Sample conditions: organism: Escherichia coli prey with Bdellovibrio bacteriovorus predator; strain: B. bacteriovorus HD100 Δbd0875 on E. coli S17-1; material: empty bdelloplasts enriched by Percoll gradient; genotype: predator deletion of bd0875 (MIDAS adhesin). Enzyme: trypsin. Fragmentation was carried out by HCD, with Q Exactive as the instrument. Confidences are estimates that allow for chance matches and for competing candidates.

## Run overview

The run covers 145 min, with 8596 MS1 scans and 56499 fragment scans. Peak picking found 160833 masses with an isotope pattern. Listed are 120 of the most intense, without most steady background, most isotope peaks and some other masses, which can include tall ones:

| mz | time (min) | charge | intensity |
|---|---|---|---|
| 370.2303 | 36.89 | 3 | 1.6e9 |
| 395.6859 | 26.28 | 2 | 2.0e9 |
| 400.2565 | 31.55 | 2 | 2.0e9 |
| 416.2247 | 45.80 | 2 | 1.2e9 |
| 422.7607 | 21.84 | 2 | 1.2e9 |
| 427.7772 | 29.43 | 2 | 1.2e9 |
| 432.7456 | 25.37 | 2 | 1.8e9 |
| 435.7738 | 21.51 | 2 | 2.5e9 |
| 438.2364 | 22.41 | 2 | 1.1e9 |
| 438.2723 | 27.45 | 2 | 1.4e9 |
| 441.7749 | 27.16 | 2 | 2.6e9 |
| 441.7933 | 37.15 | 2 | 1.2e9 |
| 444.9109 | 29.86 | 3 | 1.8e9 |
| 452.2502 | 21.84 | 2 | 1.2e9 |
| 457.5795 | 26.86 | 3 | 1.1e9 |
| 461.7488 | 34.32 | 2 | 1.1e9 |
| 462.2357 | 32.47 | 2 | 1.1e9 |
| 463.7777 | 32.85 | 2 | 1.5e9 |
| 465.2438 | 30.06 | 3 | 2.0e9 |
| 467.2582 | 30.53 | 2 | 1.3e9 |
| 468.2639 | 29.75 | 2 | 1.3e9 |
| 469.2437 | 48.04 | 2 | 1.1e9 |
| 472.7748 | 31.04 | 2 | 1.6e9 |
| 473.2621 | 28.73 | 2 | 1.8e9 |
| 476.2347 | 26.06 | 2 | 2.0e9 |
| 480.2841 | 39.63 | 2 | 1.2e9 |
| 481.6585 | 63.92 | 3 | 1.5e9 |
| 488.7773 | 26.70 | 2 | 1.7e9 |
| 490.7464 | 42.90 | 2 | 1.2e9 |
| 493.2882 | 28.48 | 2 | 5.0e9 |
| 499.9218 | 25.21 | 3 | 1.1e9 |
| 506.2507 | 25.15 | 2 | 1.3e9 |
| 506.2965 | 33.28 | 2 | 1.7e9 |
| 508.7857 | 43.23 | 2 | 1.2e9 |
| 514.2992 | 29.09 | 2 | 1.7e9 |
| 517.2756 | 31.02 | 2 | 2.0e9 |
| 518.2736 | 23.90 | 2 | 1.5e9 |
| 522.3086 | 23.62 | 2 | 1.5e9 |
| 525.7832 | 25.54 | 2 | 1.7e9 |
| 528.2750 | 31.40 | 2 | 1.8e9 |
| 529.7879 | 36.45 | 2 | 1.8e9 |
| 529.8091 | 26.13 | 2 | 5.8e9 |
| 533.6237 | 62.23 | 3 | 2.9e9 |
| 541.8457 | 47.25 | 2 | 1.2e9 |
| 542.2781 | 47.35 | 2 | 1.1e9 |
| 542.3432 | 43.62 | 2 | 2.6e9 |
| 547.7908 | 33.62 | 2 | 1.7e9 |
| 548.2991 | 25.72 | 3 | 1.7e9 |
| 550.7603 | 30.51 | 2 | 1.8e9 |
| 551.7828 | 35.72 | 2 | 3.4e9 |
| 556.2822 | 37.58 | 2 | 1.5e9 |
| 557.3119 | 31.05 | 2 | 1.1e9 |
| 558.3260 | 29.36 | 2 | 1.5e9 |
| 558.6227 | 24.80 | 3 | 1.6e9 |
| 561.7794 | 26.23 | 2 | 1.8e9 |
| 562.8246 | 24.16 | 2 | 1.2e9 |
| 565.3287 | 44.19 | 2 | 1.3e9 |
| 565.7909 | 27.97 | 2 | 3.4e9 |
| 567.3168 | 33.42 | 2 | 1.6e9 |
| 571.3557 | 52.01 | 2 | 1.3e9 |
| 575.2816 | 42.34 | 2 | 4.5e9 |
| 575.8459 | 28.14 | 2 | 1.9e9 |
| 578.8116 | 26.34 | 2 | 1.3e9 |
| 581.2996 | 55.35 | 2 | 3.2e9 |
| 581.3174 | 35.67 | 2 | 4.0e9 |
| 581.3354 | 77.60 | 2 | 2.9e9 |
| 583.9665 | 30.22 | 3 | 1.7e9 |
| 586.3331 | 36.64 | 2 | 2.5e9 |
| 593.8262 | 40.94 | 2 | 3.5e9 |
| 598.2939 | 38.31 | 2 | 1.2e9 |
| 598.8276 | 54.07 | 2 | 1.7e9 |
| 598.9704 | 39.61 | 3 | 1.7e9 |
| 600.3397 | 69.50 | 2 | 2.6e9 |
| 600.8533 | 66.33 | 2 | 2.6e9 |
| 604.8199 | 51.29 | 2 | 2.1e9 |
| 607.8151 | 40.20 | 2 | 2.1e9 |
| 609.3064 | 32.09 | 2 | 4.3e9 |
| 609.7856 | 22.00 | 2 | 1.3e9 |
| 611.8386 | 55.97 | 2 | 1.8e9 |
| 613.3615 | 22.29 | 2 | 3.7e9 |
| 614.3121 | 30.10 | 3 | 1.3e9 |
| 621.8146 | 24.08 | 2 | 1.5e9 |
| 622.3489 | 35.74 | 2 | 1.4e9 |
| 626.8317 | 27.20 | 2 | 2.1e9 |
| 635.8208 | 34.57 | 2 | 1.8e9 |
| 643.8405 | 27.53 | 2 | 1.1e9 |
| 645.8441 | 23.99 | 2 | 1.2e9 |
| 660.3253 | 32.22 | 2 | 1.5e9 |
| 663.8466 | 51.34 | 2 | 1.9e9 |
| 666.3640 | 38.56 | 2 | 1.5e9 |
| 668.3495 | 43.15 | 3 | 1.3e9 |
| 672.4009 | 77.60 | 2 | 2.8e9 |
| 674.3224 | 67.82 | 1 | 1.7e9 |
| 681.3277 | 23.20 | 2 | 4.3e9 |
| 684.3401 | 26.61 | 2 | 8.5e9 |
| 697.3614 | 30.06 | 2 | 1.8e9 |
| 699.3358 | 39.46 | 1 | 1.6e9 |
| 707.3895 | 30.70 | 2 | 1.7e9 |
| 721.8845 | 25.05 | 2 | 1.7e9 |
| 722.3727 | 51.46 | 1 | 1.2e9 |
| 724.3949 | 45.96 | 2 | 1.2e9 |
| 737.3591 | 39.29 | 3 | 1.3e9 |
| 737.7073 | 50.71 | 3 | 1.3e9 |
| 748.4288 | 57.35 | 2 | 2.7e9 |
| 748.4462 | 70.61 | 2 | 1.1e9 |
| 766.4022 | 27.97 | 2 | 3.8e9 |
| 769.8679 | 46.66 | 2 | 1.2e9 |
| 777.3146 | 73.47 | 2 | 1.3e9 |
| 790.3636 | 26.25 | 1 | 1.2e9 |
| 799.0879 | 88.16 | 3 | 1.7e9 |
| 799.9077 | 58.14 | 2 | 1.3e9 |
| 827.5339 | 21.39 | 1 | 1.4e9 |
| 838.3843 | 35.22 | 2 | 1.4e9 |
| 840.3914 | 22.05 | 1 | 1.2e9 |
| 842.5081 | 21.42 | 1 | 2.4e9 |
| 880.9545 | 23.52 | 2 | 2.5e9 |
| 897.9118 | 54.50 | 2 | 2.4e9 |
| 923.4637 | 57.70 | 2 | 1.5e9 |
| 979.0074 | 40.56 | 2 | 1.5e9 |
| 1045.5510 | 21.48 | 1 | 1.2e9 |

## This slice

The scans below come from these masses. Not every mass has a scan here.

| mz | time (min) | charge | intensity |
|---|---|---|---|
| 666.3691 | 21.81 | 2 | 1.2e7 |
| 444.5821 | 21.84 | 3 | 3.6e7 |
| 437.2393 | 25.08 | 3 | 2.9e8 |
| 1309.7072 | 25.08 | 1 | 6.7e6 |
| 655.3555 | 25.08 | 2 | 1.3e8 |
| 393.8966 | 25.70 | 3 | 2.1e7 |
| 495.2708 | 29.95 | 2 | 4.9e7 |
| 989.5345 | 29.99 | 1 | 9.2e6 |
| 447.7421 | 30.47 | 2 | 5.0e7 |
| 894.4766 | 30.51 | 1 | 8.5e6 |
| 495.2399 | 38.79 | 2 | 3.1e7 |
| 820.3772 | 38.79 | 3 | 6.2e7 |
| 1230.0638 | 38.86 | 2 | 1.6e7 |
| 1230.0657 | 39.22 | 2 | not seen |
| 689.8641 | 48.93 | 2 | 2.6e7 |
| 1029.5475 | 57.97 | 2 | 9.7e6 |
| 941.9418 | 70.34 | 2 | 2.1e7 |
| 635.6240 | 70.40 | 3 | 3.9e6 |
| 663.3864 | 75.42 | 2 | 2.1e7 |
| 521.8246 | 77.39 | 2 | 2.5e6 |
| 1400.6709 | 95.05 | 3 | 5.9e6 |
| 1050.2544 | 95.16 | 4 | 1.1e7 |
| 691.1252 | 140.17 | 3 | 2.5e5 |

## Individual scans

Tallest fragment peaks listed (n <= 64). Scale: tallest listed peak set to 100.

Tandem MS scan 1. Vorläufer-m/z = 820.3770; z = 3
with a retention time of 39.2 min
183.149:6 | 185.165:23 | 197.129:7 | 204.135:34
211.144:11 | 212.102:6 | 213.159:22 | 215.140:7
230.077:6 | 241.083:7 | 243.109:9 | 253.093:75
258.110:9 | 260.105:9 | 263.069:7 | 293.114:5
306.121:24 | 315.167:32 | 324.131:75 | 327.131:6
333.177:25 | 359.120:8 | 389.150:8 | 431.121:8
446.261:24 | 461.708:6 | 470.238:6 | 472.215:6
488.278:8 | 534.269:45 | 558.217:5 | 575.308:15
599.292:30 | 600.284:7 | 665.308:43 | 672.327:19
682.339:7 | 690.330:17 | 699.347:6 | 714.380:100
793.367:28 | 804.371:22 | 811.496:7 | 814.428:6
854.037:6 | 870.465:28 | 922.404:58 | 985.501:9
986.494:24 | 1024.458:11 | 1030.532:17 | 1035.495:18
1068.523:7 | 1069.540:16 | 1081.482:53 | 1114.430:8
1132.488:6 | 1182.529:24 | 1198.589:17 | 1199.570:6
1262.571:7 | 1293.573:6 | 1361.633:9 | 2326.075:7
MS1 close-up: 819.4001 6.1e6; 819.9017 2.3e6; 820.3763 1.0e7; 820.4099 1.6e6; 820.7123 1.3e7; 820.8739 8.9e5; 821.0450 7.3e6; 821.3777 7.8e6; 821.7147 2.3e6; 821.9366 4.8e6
Peak identities: 204.135 y(2), 333.177 y(3), 446.261 y(4), 575.308 y(5), 690.330 y(6), 804.371 y(7), 1024.458 y(9), 1081.482 y(10), 1182.529 y(11), 253.093 b(2), 324.131 b(3), 534.269 b(5), 665.308 b(6), 793.367 b(7), 922.404 b(8), 461.708 b(8)++, 1035.495 b(9), 315.167 y(3)-H2O, 672.327 y(6)-H2O, 2326.075 y(21)-H2O, 306.121 b(3)-H2O, 183.149 PL-CO internal, 211.144 PL internal, 230.077 ND internal, 243.109 NQ internal, 258.110 QE internal, 260.105 MQ internal, 359.120 NDE internal, 389.150 MQE internal
Proposed peptides:
1. DHAPLMQEINQTGGYNDEIEGK (99%)

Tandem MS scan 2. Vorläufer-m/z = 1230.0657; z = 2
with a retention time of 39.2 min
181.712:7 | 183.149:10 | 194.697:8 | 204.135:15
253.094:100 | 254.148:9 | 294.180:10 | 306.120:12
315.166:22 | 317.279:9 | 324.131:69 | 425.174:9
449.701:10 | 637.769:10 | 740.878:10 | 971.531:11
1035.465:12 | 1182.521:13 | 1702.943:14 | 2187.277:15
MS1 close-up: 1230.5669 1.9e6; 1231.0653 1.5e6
The same neutral mass as scan 1, at another charge and at about the same time. The peaks in common include that scan's b(2), b(3), y(2) and y(11).
Peak identities: 204.135 y(2), 1182.521 y(11), 253.094 b(2), 324.131 b(3), 315.166 y(3)-H2O, 306.120 b(3)-H2O
Proposed peptides:
1. DHAPLMQEINQTGGYNDEIEGK (60%)

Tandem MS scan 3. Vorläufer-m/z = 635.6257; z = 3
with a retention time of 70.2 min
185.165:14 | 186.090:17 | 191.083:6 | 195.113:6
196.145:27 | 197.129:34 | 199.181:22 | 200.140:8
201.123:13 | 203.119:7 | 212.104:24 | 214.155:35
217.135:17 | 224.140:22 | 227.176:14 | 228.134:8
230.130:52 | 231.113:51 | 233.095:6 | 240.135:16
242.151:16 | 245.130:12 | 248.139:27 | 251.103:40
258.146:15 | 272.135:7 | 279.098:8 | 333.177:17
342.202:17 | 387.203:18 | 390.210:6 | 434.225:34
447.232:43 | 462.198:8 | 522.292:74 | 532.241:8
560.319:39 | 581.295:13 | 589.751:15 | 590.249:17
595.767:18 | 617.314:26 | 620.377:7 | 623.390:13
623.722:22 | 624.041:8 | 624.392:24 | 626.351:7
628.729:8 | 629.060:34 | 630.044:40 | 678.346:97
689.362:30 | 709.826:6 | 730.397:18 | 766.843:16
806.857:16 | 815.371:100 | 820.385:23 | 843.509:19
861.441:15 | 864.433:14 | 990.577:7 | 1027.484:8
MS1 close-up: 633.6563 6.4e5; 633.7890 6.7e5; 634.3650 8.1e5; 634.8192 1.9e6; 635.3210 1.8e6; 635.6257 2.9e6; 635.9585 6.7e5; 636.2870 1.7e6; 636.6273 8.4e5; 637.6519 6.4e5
Peak identities: 390.210 y(3), 447.232 y(4), 560.319 y(5), 689.362 y(6), 709.826 y(12)++, 766.843 y(13)++, 815.371 y(14)++, 272.135 y(2)-NH3, 806.857 y(14)-NH3++, 248.139 a(2), 462.198 PNID[Cation:Na] internal
Proposed peptides:
1. QFPNIDNAYMELGTNR plus a sodium ion in place of a proton (+21.982 Da), site not determined (90%)

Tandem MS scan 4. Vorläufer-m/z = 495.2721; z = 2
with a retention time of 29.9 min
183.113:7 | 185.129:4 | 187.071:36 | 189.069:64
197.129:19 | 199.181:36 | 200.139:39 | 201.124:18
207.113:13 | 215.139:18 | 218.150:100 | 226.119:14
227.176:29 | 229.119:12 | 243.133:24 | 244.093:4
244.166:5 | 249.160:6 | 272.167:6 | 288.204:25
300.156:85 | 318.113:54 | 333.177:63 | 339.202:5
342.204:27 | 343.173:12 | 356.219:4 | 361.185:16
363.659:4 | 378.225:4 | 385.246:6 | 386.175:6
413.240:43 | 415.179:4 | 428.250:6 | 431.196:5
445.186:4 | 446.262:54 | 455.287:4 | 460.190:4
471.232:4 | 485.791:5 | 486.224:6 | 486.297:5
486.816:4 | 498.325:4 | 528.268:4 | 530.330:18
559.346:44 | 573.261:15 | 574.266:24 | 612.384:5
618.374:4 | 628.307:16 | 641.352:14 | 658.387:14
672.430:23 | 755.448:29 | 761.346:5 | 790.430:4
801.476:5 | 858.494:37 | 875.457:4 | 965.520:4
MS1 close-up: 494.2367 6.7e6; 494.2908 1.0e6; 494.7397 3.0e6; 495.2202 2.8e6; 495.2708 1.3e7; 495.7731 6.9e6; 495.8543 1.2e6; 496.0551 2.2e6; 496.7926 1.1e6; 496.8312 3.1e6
Peak identities: 218.150 y(2), 333.177 y(3), 446.262 y(4), 559.346 y(5), 672.430 y(6), 801.476 y(7), 858.494 y(8), 189.069 b(2), 318.113 b(3), 431.196 b(4), 200.139 y(2)-H2O, 201.124 y(2)-NH3, 428.250 y(4)-H2O, 300.156 GEI internal, 342.204 IID internal, 356.219 EII internal, 413.240 GEII internal, 455.287 IIID internal
Proposed peptides:
1. MGEIIIDAK (99%)

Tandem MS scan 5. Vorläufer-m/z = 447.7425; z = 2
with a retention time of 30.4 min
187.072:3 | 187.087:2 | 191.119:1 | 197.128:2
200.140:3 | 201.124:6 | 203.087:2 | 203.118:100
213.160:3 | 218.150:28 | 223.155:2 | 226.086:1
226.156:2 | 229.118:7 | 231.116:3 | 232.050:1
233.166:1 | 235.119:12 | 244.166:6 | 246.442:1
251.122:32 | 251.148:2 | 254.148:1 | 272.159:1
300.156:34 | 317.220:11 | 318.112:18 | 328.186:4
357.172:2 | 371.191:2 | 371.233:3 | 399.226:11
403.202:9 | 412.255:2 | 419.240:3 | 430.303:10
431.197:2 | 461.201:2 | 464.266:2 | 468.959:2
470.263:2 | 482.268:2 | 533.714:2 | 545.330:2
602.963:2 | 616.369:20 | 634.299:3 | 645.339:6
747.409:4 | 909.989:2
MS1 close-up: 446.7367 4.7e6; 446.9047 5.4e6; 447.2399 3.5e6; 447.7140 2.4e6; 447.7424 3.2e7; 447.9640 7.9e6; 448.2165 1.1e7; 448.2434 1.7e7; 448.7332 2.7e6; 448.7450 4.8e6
Peak identities: 218.150 y(2), 317.220 y(3), 430.303 y(4), 545.330 y(5), 616.369 y(6), 747.409 y(7), 200.140 y(2)-H2O, 201.124 y(2)-NH3, 251.122 a(2), 300.156 ADL internal, 318.112 MAD internal, 328.186 DLV internal, 399.226 ADLV internal, 431.197 MADL internal
Proposed peptides:
1. FMADLVAK (99%)

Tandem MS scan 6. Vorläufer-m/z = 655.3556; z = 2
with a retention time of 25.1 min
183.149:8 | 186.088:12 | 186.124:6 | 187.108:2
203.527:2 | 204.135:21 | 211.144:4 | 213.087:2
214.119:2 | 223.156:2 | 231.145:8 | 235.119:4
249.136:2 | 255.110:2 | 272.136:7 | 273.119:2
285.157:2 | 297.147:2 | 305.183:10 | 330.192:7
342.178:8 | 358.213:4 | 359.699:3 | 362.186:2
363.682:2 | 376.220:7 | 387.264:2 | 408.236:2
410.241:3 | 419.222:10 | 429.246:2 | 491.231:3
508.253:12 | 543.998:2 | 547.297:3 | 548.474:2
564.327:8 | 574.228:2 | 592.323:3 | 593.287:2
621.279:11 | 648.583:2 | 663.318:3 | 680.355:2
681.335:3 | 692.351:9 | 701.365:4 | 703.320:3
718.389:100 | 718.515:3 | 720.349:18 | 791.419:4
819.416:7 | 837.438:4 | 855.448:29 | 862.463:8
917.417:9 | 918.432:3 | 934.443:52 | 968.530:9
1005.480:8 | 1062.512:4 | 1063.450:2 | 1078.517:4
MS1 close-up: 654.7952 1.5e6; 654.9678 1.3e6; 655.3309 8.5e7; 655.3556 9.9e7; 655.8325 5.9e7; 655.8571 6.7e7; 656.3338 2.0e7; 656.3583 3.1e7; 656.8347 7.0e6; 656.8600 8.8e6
Peak identities: 508.253 y(4), 718.389 y(6), 359.699 y(6)++, 855.448 y(7), 968.530 y(8), 214.119 b(3), 342.178 b(4), 592.323 b(6), 272.136 y(2)-H2O, 273.119 y(2)-NH3, 491.231 y(4)-NH3, 701.365 y(6)-NH3, 837.438 y(7)-H2O, 419.222 y(7)-H2O++, 186.124 a(3), 564.327 a(6), 183.149 PI-CO internal, 186.088 GQ internal, 211.144 PI internal, 235.119 HP internal, 285.157 VGQ internal, 358.213 PIF internal
Proposed peptides:
1. GVGQIHPIFADR (90%)
Likely interfering peptide: RDWYVVDATGK/2 at m/z 655.34, with 204.135 y(2), 305.183 y(3), 376.220 y(4), 621.279 b(4), 720.349 b(5), 819.416 b(6), 934.443 b(7), 1005.480 b(8)

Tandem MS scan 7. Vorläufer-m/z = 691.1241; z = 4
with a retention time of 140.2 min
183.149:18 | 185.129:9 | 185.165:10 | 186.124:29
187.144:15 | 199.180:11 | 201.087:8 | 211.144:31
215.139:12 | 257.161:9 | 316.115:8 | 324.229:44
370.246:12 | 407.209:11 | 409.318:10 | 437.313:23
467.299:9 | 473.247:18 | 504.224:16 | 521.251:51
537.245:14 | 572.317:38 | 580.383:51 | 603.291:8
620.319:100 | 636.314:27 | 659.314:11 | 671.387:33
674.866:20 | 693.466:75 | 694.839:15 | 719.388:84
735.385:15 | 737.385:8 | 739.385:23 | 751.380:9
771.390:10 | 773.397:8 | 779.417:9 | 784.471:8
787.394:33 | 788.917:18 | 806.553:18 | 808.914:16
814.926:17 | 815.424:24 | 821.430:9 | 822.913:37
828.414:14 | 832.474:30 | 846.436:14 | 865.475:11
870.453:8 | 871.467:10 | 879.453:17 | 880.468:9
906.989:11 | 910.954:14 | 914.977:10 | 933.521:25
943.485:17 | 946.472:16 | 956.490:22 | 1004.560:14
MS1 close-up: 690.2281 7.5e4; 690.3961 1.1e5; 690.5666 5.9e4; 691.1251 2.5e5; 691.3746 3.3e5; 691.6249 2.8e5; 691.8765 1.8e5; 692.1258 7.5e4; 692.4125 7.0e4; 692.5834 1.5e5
Peak identities: 407.209 y(3), 521.251 y(4), 620.319 y(5), 719.388 y(6), 832.474 y(7), 933.521 y(8), 1004.560 y(9), 257.161 b(3), 467.299 b(5), 580.383 b(6), 693.466 b(7), 806.553 b(8), 787.394 b(15)++, 822.913 b(16)++, 879.453 b(17)++, 914.977 b(18)++, 504.224 y(4)-NH3, 603.291 y(5)-NH3, 870.453 b(17)-H2O++, 956.490 b(19)-H2O++, 183.149 PL-CO internal, 185.129 IA internal, 186.124 GK internal, 187.144 TL-CO internal, 201.087 AE internal, 211.144 PL internal, 215.139 TL internal, 316.115 AED internal, 324.229 PLL internal, 437.313 PLLI internal
Proposed peptides:
1. AGKPLLIIAEDVEGEALATLVVNTMR + a potassium ion in place of a proton (+37.956 Da) (site open) (90%)

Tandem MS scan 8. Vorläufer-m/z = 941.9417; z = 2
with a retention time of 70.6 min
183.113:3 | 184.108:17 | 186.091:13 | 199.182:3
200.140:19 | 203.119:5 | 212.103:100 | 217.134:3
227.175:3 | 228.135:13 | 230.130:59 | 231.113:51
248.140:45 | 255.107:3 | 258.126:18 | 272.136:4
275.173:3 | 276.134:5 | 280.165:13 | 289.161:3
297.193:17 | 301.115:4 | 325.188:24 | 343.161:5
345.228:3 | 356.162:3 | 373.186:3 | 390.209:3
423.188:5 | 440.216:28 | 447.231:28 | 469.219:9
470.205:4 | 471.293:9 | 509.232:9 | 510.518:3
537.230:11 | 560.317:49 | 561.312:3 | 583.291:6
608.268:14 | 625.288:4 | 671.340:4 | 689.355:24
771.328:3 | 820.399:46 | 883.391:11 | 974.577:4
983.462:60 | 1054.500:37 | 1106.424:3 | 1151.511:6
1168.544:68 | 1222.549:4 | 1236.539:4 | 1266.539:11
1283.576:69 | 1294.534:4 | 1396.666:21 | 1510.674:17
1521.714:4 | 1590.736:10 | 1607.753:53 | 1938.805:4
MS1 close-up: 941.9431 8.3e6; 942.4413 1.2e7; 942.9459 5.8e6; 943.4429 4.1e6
Relative to scan 3, this peptide measures about 21.99 Da lighter. The peaks in common include scan 3's y(3), y(4), y(5) and y(6).
Peak identities: 289.161 y(2), 390.209 y(3), 447.231 y(4), 560.317 y(5), 689.355 y(6), 820.399 y(7), 983.462 y(8), 1054.500 y(9), 1168.544 y(10), 1283.576 y(11), 1396.666 y(12), 1607.753 y(14), 276.134 b(2), 373.186 b(3), 272.136 y(2)-NH3, 671.340 y(6)-H2O, 1151.511 y(10)-NH3, 1266.539 y(11)-NH3, 1590.736 y(14)-NH3, 258.126 b(2)-H2O, 356.162 b(3)-NH3, 469.219 b(4)-H2O, 470.205 b(4)-NH3, 583.291 b(5)-NH3, 883.391 b(8)-NH3, 248.140 a(2), 184.108 PN-CO internal, 200.140 NI-CO internal, 212.103 PN internal, 228.135 NI internal, 301.115 DNA internal, 325.188 PNI internal, 343.161 NID internal, 440.216 PNID internal
Proposed peptides:
1. QFPNIDNAYMELGTNR (99%)

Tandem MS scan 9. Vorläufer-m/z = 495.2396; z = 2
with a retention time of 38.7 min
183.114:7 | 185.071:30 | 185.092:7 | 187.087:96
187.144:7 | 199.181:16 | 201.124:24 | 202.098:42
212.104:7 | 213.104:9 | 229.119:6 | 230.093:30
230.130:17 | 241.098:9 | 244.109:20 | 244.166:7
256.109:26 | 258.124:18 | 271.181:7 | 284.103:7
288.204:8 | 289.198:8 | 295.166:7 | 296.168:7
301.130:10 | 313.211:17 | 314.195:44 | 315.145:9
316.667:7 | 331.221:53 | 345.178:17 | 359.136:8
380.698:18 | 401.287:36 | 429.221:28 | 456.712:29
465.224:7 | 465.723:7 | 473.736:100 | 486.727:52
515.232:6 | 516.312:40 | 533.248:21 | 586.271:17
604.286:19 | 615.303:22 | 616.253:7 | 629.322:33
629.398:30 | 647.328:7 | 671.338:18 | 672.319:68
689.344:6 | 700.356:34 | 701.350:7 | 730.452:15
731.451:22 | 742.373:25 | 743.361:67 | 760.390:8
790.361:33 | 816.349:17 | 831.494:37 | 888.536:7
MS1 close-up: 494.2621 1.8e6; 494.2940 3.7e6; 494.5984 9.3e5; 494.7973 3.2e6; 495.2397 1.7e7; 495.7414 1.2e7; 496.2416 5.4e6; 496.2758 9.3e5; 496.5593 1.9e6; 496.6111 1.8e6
Peak identities: 533.248 y(4), 604.286 y(5), 258.124 b(2), 586.271 b(5), 230.130 a(2), 486.727 precursor-NH3++
Proposed peptides:
1. WAQAEEQK (55%)

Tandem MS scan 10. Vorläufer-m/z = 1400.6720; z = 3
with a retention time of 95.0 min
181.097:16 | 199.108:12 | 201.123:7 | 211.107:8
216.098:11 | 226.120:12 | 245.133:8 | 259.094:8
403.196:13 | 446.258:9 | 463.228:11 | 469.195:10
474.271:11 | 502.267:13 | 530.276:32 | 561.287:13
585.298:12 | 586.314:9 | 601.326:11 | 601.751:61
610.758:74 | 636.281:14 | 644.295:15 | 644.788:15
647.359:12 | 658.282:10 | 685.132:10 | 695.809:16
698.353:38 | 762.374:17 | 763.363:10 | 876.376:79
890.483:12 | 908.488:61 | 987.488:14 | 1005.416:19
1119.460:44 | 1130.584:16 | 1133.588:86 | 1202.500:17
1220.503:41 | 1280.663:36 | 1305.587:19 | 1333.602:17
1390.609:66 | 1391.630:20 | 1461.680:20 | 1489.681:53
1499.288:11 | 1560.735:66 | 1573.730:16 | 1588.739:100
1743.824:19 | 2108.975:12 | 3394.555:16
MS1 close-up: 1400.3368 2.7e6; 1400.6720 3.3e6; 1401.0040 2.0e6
Peak identities: 446.258 y(4), 561.287 y(5), 698.353 y(6), 908.488 y(8), 1133.588 y(10), 1280.663 y(11), 1743.824 y(15), 2108.975 y(18), 201.123 b(3)++, 530.276 b(4), 876.376 b(7), 1005.416 b(8), 1119.460 b(9), 1220.503 b(10), 610.758 b(10)++, 1333.602 b(11), 1390.609 b(12), 695.809 b(12)++, 1489.681 b(13), 1588.739 b(14), 890.483 y(8)-H2O, 1202.500 b(10)-H2O, 601.751 b(10)-H2O++, 658.282 b(11)-H2O++, 1305.587 a(11), 1461.680 a(13), 181.097 PT-H2O internal, 199.108 PT internal, 216.098 NT internal, 226.120 PQ internal, 245.133 MI internal, 403.196 PTFG internal, 463.228 PLHD internal, 502.267 PTFGV internal
Proposed peptides:
1. RMIEAC[Carbamidomethyl]DENTIGVVPTFGVTYTGNYEFPQPLHDALDK picked at isotope +2 (98%)

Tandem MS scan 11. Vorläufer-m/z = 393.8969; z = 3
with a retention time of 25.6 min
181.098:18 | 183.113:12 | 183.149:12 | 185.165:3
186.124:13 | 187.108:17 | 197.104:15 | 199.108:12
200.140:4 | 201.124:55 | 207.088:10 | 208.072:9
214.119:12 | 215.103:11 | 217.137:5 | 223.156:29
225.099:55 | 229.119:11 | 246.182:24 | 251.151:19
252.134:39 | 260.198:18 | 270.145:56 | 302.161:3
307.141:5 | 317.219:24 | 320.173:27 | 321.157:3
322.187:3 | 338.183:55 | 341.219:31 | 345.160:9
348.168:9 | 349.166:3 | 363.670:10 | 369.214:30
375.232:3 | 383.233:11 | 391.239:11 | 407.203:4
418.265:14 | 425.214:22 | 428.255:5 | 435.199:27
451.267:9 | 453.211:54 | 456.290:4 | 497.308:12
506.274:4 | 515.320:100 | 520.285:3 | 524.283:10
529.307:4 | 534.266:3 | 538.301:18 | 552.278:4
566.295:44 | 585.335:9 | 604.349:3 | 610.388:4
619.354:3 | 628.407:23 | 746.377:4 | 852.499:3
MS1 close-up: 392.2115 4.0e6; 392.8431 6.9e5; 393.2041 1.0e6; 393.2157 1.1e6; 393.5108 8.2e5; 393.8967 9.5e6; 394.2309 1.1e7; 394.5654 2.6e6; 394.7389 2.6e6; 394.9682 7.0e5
Peak identities: 246.182 y(2), 317.219 y(3), 418.265 y(4), 515.320 y(5), 628.407 y(6), 383.233 y(7)++, 852.499 y(8), 215.103 b(2), 552.278 b(5), 201.124 y(4)-NH3++, 497.308 y(5)-H2O, 610.388 y(6)-H2O, 534.266 b(5)-H2O, 187.108 a(2), 524.283 a(5), 252.134 PTA-H2O internal, 270.145 PTA internal, 320.173 LSH-H2O internal, 338.183 LSH internal, 369.214 PTAV internal, 451.267 LSHI internal, 453.211 DLSH internal
Proposed peptides:
1. VDLSHIPTAVK (99%)

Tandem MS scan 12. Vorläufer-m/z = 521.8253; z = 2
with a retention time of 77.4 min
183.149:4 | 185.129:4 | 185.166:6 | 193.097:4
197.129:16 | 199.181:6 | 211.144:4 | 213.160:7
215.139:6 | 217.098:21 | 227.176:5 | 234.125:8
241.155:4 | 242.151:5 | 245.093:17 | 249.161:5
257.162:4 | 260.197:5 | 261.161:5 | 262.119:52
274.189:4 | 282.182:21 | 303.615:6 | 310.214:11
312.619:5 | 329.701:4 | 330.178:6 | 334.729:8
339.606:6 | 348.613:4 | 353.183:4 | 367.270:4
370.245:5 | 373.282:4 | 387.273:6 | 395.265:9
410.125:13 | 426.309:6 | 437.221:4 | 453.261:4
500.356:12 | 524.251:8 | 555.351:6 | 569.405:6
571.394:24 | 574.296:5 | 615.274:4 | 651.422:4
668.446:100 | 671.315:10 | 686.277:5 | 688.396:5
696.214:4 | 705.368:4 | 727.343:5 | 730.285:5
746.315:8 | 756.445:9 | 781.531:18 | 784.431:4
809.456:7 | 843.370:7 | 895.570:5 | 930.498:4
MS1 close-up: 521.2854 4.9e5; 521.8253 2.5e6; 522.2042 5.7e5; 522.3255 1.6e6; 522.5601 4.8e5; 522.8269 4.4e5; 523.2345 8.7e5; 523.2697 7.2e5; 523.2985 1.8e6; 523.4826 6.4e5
Peak identities: 274.189 y(2), 387.273 y(3), 500.356 y(4), 571.394 y(5), 668.446 y(6), 334.729 y(6)++, 781.531 y(7), 895.570 y(8), 262.119 b(2), 257.162 y(2)-NH3, 370.245 y(3)-NH3, 651.422 y(6)-NH3, 245.093 b(2)-NH3, 234.125 a(2), 183.149 LP-CO internal, 185.129 AI internal, 185.166 LV-CO internal, 199.181 IL-CO internal, 211.144 LP internal, 213.160 LV internal, 227.176 IL internal, 282.182 LPA internal, 395.265 LPAI internal
Proposed peptides:
1. FNLPAILVR (99%)

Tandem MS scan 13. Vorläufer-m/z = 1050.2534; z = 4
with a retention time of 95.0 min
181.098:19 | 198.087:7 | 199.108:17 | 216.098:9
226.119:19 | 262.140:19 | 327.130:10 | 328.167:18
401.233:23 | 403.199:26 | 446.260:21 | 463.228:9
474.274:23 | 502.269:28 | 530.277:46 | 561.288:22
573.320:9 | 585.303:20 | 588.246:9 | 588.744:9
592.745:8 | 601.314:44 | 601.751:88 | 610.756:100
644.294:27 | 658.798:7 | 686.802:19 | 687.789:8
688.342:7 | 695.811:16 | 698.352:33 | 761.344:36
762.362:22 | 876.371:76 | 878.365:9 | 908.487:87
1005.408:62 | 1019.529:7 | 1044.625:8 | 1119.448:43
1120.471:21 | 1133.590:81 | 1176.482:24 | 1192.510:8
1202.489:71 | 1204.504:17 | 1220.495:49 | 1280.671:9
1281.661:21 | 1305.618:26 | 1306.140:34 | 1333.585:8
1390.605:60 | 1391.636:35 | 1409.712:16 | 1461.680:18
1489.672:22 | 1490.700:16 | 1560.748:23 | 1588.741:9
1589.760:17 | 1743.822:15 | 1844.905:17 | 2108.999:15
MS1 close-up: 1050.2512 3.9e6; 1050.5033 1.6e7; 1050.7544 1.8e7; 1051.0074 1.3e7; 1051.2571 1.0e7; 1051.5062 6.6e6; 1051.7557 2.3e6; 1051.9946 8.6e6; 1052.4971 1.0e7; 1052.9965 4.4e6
Peak identities: 262.140 y(2), 446.260 y(4), 561.288 y(5), 698.352 y(6), 908.487 y(8), 1133.590 y(10), 1280.671 y(11), 1409.712 y(12), 1743.822 y(15), 1844.905 y(16), 2108.999 y(18), 1305.618 y(23)++, 401.233 b(3), 530.277 b(4), 601.314 b(5), 761.344 b(6), 876.371 b(7), 1005.408 b(8), 1119.448 b(9), 1220.495 b(10), 610.756 b(10)++, 1333.585 b(11), 1390.605 b(12), 695.811 b(12)++, 1489.672 b(13), 1588.741 b(14), 1019.529 y(9)-NH3, 1202.489 b(10)-H2O, 601.751 b(10)-H2O++, 686.802 b(12)-H2O++, 573.320 a(5), 1192.510 a(10), 1461.680 a(13), 1560.748 a(14), 181.098 PT-H2O internal, 198.087 NT-H2O internal, 199.108 PT internal, 216.098 NT internal, 226.119 PQ internal, 403.199 PTFG internal, 463.228 PLHD internal, 502.269 PTFGV internal, 688.342 PQPLHD internal
Proposed peptides:
1. RMIEAC[Carbamidomethyl]DENTIGVVPTFGVTYTGNYEFPQPLHDALDK (99%)

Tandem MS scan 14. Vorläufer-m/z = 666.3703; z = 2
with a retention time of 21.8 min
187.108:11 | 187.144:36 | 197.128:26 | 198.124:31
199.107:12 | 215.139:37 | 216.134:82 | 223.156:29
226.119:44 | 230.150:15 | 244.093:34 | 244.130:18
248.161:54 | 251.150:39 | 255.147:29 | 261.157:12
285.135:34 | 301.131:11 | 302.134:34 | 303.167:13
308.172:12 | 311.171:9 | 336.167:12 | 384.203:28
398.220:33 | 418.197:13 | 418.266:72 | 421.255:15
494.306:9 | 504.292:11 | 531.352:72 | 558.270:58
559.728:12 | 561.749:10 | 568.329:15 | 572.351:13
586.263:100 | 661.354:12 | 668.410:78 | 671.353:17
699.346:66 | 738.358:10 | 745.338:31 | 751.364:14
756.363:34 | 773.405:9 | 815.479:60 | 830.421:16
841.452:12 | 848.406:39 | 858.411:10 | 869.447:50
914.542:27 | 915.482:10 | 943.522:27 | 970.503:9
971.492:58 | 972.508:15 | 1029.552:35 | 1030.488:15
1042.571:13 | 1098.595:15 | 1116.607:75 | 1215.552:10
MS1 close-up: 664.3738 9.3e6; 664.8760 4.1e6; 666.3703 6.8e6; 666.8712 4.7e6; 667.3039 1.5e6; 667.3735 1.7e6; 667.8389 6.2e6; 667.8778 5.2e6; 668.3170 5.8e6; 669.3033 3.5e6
Peak identities: 248.161 y(2), 418.266 y(4), 531.352 y(5), 668.410 y(6), 815.479 y(7), 914.542 y(8), 1116.607 y(10), 216.134 b(2), 303.167 b(3), 418.197 b(4), 971.492 b(9), 230.150 y(2)-H2O, 1098.595 y(10)-H2O, 198.124 b(2)-H2O, 199.107 b(2)-NH3, 302.134 SDV internal, 308.172 HLG internal, 384.203 VFH internal, 398.220 FHL internal, 421.255 HLGL internal
Proposed peptides:
1. SKSDVFHLGLTK (99%)

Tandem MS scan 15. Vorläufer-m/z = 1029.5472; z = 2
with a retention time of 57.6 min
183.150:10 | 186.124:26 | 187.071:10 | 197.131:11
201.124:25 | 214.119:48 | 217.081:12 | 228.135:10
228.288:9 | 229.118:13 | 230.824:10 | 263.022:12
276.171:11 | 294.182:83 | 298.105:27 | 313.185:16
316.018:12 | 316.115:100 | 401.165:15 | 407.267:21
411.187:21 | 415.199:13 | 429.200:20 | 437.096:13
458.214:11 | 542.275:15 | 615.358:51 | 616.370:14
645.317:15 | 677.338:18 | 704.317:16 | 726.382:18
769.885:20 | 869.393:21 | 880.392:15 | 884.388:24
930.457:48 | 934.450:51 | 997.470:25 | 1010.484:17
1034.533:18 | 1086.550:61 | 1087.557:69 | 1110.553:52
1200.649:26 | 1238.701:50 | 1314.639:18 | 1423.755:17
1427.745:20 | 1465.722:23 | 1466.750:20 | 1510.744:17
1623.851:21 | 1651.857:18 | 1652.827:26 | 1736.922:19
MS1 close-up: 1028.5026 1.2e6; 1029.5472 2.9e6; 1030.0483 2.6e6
Peak identities: 294.182 y(2), 407.267 y(3), 187.071 b(2), 316.115 b(3), 429.200 b(4), 542.275 b(5), 769.885 b(14)++, 1651.857 b(15), 276.171 y(2)-H2O, 298.105 b(3)-H2O, 411.187 b(4)-H2O, 1010.484 b(9)-H2O, 704.317 b(13)-H2O++
Proposed peptides:
1. EGEIIQSDRPGENILLFK (85%)

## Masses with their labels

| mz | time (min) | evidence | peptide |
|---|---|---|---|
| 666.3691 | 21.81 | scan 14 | SKSDVFHLGLTK |
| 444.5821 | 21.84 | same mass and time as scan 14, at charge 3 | SKSDVFHLGLTK |
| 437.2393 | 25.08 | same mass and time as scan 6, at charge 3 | GVGQIHPIFADR |
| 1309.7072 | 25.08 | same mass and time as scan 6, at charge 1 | GVGQIHPIFADR |
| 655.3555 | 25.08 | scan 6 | GVGQIHPIFADR |
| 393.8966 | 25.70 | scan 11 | VDLSHIPTAVK |
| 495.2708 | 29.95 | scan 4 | MGEIIIDAK |
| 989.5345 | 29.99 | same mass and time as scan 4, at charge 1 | MGEIIIDAK |
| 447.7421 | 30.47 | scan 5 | FMADLVAK |
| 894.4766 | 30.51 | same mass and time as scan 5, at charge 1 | FMADLVAK |
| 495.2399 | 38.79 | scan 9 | WAQAEEQK (uncertain) |
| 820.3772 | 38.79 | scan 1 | DHAPLMQEINQTGGYNDEIEGK |
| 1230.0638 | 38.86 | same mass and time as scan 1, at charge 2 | DHAPLMQEINQTGGYNDEIEGK |
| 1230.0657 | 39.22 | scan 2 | DHAPLMQEINQTGGYNDEIEGK (uncertain) |
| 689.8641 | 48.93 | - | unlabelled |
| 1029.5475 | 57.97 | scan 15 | EGEIIQSDRPGENILLFK |
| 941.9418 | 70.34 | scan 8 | QFPNIDNAYMELGTNR |
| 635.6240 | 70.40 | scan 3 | QFPNIDNAYMELGTNR and a sodium ion in place of a proton (+21.982 Da), position not fixed by the fragments |
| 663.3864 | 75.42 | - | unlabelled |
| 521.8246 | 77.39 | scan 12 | FNLPAILVR |
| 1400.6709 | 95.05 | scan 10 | RMIEAC[Carbamidomethyl]DENTIGVVPTFGVTYTGNYEFPQPLHDALDK picked at isotope +2 |
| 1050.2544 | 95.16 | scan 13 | RMIEAC[Carbamidomethyl]DENTIGVVPTFGVTYTGNYEFPQPLHDALDK |
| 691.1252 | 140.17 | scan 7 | AGKPLLIIAEDVEGEALATLVVNTMR and a potassium ion in place of a proton (+37.956 Da), position not fixed by the fragments |